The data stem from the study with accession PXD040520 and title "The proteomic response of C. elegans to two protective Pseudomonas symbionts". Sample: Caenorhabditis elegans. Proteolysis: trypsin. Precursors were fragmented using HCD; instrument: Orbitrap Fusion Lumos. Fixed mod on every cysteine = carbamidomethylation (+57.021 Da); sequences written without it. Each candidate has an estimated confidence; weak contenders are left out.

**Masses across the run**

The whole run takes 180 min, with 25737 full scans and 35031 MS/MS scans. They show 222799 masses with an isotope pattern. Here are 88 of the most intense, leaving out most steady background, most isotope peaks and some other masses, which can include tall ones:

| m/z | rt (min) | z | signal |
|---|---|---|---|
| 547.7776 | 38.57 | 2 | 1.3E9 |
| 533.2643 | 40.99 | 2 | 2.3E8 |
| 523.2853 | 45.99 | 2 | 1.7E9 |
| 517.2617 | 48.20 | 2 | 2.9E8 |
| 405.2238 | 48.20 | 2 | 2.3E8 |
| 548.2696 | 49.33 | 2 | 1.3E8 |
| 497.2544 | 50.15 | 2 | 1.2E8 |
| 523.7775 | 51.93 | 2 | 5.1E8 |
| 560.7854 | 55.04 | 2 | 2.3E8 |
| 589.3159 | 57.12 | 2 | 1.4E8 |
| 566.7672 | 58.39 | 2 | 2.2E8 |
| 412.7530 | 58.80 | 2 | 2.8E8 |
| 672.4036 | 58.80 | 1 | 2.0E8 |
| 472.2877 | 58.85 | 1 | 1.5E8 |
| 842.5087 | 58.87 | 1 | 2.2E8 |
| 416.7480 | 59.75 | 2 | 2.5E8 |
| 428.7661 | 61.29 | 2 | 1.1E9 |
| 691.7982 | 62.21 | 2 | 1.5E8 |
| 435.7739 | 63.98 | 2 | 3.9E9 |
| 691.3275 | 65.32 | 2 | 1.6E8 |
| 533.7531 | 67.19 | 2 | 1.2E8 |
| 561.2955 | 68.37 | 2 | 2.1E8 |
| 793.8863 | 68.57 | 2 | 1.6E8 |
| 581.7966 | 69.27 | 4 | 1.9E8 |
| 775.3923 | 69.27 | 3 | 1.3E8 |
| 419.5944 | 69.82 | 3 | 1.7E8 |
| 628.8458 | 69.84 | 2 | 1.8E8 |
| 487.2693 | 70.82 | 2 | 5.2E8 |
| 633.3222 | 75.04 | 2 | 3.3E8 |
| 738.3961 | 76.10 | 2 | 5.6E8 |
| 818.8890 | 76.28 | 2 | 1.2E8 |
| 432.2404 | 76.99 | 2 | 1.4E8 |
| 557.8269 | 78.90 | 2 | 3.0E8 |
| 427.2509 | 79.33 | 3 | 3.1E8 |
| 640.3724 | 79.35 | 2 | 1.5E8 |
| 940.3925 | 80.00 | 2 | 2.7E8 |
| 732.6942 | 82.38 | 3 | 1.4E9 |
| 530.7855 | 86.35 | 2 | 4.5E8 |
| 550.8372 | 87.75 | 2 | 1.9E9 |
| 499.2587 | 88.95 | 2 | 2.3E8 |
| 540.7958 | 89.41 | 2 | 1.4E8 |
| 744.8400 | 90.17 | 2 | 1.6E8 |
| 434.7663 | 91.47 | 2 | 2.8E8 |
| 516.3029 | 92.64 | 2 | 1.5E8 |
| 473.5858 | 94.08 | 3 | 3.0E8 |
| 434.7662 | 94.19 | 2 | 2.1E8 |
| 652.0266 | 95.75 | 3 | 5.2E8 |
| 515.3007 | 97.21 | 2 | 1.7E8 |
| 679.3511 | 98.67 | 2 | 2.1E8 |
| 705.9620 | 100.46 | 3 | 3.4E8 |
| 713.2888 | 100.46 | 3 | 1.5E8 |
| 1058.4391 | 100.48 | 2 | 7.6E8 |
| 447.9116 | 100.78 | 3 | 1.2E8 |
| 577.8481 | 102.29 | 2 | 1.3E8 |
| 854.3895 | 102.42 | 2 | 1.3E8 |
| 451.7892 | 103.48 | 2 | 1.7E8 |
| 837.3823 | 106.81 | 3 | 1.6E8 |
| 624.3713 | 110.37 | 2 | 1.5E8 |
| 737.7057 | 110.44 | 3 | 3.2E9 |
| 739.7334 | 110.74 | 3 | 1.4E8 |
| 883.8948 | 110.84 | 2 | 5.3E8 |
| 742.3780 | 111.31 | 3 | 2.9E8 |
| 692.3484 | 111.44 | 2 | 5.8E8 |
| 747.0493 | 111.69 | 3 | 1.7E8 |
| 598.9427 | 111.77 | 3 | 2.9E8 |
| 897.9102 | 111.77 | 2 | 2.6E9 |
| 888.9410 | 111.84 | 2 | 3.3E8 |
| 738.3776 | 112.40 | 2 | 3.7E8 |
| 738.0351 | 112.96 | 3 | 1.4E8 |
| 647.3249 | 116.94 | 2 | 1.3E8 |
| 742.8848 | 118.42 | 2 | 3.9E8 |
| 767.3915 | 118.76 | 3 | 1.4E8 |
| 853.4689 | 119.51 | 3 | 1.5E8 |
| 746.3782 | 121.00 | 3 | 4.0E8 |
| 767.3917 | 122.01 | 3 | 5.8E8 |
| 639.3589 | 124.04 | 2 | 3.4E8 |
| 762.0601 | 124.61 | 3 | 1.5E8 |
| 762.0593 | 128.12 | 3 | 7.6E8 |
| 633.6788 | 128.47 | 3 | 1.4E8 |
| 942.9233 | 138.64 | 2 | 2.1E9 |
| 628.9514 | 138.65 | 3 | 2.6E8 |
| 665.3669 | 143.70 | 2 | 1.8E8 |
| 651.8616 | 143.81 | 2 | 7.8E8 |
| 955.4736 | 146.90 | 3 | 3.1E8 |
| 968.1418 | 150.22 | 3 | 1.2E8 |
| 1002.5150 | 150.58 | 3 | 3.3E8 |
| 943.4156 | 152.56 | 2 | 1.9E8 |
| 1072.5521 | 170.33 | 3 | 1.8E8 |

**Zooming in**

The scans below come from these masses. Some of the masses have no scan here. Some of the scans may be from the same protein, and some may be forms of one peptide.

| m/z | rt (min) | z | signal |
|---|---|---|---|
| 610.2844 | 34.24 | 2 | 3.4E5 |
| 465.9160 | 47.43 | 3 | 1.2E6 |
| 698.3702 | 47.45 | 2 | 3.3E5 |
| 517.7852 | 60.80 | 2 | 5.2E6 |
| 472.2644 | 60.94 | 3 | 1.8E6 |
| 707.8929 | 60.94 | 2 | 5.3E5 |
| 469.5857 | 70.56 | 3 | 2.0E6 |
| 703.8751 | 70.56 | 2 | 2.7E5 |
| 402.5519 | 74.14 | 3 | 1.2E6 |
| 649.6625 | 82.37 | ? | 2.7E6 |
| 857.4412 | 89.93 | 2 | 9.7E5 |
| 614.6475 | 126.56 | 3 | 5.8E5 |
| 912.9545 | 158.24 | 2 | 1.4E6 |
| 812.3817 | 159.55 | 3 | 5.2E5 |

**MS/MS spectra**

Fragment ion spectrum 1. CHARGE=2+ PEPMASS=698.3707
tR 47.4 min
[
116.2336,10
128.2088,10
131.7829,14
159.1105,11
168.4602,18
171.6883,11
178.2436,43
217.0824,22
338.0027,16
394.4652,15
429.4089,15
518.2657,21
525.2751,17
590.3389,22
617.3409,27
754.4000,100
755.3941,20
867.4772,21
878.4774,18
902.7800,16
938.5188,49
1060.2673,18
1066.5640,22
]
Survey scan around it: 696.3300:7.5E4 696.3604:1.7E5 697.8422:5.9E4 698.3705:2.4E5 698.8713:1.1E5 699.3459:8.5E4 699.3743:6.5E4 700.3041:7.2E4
Peak identities: 518.27 y_4, 617.34 y_5, 754.40 y_6, 867.48 y_7, 938.52 y_8, 1066.56 y_9, 590.34 y_10(2+), 217.08 b_2, 878.48 b_8, 525.28 y_9-NH3(2+)
Interpretation: SEIQAIHVTNQR
ID confidence: 99%
Competing matches: n/a

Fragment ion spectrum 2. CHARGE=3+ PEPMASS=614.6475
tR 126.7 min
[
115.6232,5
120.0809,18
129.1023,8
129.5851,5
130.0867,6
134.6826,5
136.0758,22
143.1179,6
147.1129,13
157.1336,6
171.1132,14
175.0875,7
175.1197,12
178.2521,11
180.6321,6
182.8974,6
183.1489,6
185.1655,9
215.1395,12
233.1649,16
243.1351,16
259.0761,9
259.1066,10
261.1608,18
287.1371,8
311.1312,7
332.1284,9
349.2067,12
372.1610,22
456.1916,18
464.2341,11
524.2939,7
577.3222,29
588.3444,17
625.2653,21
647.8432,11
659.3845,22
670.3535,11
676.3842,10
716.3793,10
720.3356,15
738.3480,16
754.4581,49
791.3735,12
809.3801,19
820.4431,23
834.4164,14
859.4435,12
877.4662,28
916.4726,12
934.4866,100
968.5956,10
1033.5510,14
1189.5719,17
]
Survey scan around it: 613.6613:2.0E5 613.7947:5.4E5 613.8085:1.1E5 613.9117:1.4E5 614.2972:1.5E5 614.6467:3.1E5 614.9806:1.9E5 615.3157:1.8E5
Peak identities: 147.11 y_1, 349.21 y_3, 464.23 y_4, 577.32 y_5, 676.38 y_6, 820.44 y_8, 877.47 y_9, 934.49 y_10, 1033.55 y_11, 625.27 b_5, 738.35 b_6, 809.38 b_7, 129.10 y_1-H2O, 130.09 y_1-NH3, 859.44 y_9-H2O, 916.47 y_10-H2O, 259.11 b_2-NH3, 720.34 b_6-H2O, 791.37 b_7-H2O, 143.12 internal-AV-CO, 171.11 internal-AV, 233.16 internal-FI-CO, 261.16 internal-FI, 120.08 immonium F
Interpretation: QFDSFIAVGGGSVIDTTK
ID confidence: 99%
Competing matches: n/a

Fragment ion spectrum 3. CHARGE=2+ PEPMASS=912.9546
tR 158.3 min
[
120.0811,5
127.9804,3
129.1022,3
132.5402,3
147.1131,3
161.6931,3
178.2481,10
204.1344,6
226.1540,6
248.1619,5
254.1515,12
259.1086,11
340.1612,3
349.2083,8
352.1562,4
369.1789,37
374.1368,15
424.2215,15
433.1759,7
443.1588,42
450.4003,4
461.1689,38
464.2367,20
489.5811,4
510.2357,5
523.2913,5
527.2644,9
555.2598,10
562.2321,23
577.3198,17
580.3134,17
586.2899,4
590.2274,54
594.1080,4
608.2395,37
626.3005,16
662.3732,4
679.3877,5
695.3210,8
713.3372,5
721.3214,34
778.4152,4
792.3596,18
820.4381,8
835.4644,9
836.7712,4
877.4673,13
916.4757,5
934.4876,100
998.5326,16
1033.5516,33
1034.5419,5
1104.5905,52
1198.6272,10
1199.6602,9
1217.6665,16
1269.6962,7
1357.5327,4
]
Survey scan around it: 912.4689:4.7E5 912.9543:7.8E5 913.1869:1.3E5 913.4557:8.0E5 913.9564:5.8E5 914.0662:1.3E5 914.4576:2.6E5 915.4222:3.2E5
Against scan 2, this peptide measures about 17.03 Da lighter. Recurring here: that scan's y_1, y_3, y_4, y_5, y_8, y_9, y_10 and y_11. Moved by the same mass: that scan's b_5 to 608.24, b_6 to 721.32, b_7 to 792.36.
Peak identities: 147.11 y_1, 248.16 y_2, 349.21 y_3, 464.24 y_4, 577.32 y_5, 820.44 y_8, 877.47 y_9, 934.49 y_10, 1033.55 y_11, 1104.59 y_12, 1217.67 y_13, 259.11 b_2, 374.14 b_3, 461.17 b_4, 608.24 b_5, 721.32 b_6, 792.36 b_7, 129.10 y_1-H2O, 916.48 y_10-H2O, 1199.66 y_13-H2O, 443.16 b_4-H2O, 590.23 b_5-H2O, 433.18 a_4, 120.08 immonium F
Interpretation: (-17.03)-QFDSFIAVGGGSVIDTTK
ID confidence: 99%
Competing matches: n/a

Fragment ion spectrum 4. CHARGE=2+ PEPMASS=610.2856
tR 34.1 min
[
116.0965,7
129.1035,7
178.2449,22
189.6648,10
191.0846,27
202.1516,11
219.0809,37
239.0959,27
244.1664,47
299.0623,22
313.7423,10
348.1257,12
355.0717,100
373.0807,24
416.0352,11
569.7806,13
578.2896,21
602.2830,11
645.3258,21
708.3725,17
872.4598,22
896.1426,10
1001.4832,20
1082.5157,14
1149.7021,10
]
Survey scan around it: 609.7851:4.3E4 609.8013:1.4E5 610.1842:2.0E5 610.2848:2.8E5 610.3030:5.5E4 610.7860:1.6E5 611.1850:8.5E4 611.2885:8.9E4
Peak identities: 244.17 y_2, 645.33 y_6, 872.46 y_8, 1001.48 y_9, 219.08 b_2, 348.13 b_3, 129.10 y_1-H2O, 191.08 a_2, 578.29 prec-CH4SO(2+)
Interpretation: M(+15.99)AENLENSAPK
ID confidence: 90%
Competing matches: n/a

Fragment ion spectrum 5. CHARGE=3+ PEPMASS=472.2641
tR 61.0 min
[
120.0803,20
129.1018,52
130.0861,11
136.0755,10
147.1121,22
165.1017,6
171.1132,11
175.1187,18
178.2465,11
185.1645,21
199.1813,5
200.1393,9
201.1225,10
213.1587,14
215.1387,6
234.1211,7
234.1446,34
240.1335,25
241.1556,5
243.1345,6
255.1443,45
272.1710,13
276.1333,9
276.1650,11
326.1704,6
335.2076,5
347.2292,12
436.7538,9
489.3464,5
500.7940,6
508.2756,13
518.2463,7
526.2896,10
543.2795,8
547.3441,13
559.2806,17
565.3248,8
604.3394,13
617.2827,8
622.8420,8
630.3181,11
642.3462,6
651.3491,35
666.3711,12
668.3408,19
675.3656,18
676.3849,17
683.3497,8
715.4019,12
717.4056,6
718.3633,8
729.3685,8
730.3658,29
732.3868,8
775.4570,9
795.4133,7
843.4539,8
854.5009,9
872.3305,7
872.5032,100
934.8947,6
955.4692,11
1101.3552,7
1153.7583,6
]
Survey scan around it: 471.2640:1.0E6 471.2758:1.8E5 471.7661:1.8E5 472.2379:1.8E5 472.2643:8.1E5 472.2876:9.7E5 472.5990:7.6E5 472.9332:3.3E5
Peak identities: 147.11 y_1, 234.14 y_2, 347.23 y_3, 547.34 y_5, 676.38 y_6, 775.46 y_7, 872.50 y_8, 436.75 y_8(2+), 565.32 y_10(2+), 622.84 y_11(2+), 651.35 y_12(2+), 171.11 b_2, 543.28 b_5, 129.10 y_1-H2O, 130.09 y_1-NH3, 215.14 y_4-NH3(2+), 854.50 y_8-H2O, 642.35 y_12-H2O(2+), 326.17 internal-PVE, 526.29 internal-PVETV
Interpretation: LGDEKPVETVISK
ID confidence: 99%
Competing matches: n/a

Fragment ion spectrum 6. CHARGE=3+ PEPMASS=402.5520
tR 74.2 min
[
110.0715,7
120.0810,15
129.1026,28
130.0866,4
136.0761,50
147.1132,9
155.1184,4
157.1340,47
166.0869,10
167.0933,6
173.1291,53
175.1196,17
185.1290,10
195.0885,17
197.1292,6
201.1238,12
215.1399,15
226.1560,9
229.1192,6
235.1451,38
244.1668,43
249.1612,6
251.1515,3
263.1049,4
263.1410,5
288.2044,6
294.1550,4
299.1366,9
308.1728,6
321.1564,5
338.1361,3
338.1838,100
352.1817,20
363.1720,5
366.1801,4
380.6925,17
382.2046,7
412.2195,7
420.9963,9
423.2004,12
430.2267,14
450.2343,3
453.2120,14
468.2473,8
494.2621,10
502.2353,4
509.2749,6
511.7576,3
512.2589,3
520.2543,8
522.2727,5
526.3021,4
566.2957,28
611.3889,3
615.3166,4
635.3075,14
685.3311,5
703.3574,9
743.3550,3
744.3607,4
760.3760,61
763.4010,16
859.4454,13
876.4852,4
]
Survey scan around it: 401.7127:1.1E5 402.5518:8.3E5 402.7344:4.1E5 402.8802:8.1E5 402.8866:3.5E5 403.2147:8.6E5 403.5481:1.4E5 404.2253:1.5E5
Peak identities: 147.11 y_1, 244.17 y_2, 635.31 y_5, 763.40 y_6, 382.20 y_6(2+), 876.49 y_7, 201.12 b_2, 129.10 y_1-H2O, 130.09 y_1-NH3, 226.16 y_2-H2O, 494.26 y_8-H2O(2+), 173.13 a_2, 120.08 immonium F
Interpretation: TVEIKDFEPK
ID confidence: 90%
Competing matches: n/a
Probably co-isolated: ALYVGHLDYR/3 at m/z 402.88, with 175.12 y_1, 185.13 b_2, 338.18 y_2, 453.21 y_3, 566.30 y_4, 703.36 y_5, 760.38 y_6, 859.45 y_7

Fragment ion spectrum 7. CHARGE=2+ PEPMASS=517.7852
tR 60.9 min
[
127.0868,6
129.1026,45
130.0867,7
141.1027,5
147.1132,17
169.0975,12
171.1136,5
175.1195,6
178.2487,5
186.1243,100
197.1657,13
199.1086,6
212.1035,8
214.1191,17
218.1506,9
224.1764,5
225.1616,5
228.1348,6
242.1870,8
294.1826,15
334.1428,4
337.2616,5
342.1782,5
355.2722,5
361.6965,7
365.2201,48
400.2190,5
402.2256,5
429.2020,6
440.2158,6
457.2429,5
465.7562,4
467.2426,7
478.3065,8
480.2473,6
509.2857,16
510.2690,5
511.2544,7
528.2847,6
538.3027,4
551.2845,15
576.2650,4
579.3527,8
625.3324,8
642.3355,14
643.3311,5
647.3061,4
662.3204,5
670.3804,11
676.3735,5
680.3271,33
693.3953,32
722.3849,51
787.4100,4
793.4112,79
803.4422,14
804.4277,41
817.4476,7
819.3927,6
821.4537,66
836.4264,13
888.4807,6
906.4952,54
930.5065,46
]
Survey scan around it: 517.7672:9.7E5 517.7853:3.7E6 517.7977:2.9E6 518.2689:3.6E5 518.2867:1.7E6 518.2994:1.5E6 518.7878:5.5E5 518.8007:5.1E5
Peak identities: 147.11 y_1, 294.18 y_2, 365.22 y_3, 478.31 y_4, 579.35 y_5, 693.40 y_6, 821.45 y_7, 214.12 b_2, 342.18 b_3, 129.10 y_1-H2O, 130.09 y_1-NH3, 676.37 y_6-NH3, 803.44 y_7-H2O, 804.43 y_7-NH3, 402.23 y_7-H2O(2+), 186.12 a_2, 400.22 internal-NTIA, 457.24 internal-QNTI
Interpretation: NVQNTIAFK
ID confidence: 99%
Competing matches: n/a
Probably co-isolated: KLIEADFAK/2 at m/z 517.80, with 218.15 y_2, 242.19 b_2, 355.27 b_3, 480.25 y_4, 551.28 y_5, 670.38 b_6, 680.33 y_6, 793.41 y_7, 817.45 b_7, 888.48 b_8, 906.50 y_8

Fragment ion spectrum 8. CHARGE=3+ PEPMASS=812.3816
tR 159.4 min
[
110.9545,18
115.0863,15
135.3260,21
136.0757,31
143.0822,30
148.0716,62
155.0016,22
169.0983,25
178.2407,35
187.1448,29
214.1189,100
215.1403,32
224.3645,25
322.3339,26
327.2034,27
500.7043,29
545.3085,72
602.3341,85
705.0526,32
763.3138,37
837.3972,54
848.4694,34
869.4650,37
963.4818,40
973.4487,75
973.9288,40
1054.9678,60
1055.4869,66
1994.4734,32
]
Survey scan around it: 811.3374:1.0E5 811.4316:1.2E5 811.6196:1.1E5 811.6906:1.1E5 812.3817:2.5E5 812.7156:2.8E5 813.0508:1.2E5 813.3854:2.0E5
Peak identities: 545.31 y_5, 602.33 y_6, 848.47 y_8, 963.48 y_9, 837.40 y_15(2+), 973.45 y_18(2+), 1054.97 y_19(2+), 143.08 b_2, 214.12 b_3, 327.20 b_4, 115.09 a_2, 136.08 immonium Y
Interpretation: AAALYASNPEADFLDFVGPPFGK + a potassium ion in place of a proton (+37.956 Da) (site open)
ID confidence: 40%
Competing matches: n/a

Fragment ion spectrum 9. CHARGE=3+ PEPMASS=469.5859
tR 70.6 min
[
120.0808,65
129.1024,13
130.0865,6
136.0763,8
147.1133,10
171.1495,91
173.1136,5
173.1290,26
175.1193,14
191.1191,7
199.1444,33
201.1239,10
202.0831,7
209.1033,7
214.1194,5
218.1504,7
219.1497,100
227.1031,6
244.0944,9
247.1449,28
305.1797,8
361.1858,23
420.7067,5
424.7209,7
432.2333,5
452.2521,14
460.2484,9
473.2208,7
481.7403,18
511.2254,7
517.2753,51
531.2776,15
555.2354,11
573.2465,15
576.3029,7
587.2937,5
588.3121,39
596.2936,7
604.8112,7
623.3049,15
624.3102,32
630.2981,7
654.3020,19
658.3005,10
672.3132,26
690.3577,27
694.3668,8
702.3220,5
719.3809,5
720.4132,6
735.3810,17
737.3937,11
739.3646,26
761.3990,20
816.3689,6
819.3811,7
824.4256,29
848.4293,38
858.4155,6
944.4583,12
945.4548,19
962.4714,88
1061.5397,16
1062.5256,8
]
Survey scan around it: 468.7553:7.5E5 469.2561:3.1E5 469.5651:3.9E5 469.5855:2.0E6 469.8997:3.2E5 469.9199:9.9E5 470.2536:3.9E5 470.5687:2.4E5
Peak identities: 147.11 y_1, 218.15 y_2, 305.18 y_3, 452.25 y_4, 690.36 y_6, 761.40 y_7, 848.43 y_8, 424.72 y_8(2+), 962.47 y_9, 481.74 y_9(2+), 1061.54 y_10, 531.28 y_10(2+), 604.81 y_11(2+), 199.14 b_2, 129.10 y_1-H2O, 130.09 y_1-NH3, 201.12 y_2-NH3, 944.46 y_9-H2O, 945.45 y_9-NH3, 473.22 y_9-NH3(2+), 596.29 y_11-NH3(2+), 171.15 a_2, 202.08 internal-NS, 214.12 internal-VN, 219.15 internal-VF-CO, 247.14 internal-VF, 361.19 internal-FVN, 120.08 immonium F
Interpretation: VVFVNSATHFSAK
ID confidence: 99%
Competing matches: n/a

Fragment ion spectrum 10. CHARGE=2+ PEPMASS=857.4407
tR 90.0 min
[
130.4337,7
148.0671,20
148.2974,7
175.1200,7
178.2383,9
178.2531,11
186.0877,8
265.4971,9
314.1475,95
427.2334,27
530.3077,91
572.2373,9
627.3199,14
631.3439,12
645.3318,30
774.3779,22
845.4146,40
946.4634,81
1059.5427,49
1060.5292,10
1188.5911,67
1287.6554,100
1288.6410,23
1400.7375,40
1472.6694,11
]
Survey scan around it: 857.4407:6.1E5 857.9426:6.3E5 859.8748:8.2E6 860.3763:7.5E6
Peak identities: 175.12 y_1, 530.31 y_5, 645.33 y_6, 774.38 y_7, 845.41 y_8, 946.46 y_9, 1059.54 y_10, 1188.59 y_11, 1287.66 y_12, 1400.74 y_13, 186.09 b_2, 314.15 b_3, 427.23 b_4
Interpretation: NAQIVEITAEN(+0.98)GAQVR
ID confidence: 99%
Competing matches: n/a

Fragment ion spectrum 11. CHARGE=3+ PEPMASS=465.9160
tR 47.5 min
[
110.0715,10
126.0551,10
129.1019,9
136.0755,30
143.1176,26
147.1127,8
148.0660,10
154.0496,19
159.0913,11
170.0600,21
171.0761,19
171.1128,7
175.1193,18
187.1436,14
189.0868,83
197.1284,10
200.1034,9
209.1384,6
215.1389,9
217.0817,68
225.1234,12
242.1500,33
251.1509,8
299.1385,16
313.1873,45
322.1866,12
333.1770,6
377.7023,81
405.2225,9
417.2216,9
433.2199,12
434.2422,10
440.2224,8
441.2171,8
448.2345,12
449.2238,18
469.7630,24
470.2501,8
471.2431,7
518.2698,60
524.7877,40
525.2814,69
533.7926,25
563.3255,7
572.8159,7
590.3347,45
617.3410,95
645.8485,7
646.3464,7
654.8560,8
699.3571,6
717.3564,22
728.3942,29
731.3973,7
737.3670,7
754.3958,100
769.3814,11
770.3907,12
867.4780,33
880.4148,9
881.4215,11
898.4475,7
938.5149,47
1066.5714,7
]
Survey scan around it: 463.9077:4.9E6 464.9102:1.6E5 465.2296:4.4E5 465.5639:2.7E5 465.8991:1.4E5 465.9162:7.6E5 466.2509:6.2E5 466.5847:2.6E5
Same neutral mass as scan 1, in a different charge state and at about the same time. The peaks in common include scan 1's b_2, y_4, y_5, y_6, y_7, y_8, y_9 and y_10(2+).
Peak identities: 175.12 y_1, 417.22 y_3, 518.27 y_4, 617.34 y_5, 754.40 y_6, 377.70 y_6(2+), 867.48 y_7, 434.24 y_7(2+), 938.51 y_8, 469.76 y_8(2+), 1066.57 y_9, 533.79 y_9(2+), 590.33 y_10(2+), 654.86 y_11(2+), 217.08 b_2, 737.37 y_6-NH3, 524.79 y_9-H2O(2+), 525.28 y_9-NH3(2+), 645.85 y_11-H2O(2+), 646.35 y_11-NH3(2+), 189.09 a_2, 200.10 internal-QA, 242.15 internal-IQ, 251.15 internal-IH, 313.19 internal-IQA, 322.19 internal-AIH, 110.07 immonium H
Interpretation: SEIQAIHVTNQR
ID confidence: 99%
Competing matches: n/a

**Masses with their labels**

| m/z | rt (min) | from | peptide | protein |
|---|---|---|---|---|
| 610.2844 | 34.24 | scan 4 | M(+15.99)AENLENSAPK | emc-1 |
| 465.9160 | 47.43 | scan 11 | SEIQAIHVTNQR | emc-1 |
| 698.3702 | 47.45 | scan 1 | SEIQAIHVTNQR | emc-1 |
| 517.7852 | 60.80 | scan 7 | NVQNTIAFK | hphd-1 |
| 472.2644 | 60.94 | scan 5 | LGDEKPVETVISK | emc-1 |
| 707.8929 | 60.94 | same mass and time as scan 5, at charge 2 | LGDEKPVETVISK | emc-1 |
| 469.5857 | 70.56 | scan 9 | VVFVNSATHFSAK | emc-1 |
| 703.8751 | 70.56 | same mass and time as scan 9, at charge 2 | VVFVNSATHFSAK | emc-1 |
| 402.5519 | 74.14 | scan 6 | TVEIKDFEPK | emc-1 |
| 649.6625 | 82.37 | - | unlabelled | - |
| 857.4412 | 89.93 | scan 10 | NAQIVEITAEN(+0.98)GAQVR | emc-1 |
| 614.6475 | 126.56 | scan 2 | QFDSFIAVGGGSVIDTTK | hphd-1 |
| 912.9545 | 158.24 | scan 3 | (-17.03)-QFDSFIAVGGGSVIDTTK | hphd-1 |
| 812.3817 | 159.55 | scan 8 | AAALYASNPEADFLDFVGPPFGK + a potassium ion in place of a proton (+37.956 Da) (site open) (only a guess) | hphd-1, if the peptide is right |

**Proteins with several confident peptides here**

- Scans 1, 4, 5, 6, 9, 10 and 11: 6 peptides of ER membrane protein complex subunit 1 (emc-1, H2L0C0). These scans cover residues 126-137, 151-163, 207-216, 269-284, 314-326 and 330-340 of its 946 residues.
- Scans 2, 3 and 7: 2 peptides of Hydroxyacid-oxoacid transhydrogenase, mitochondrial (hphd-1, Q9U2M4). These scans cover residues 80-88 and 127-144 of its 465 residues. Scan 8 may belong here too.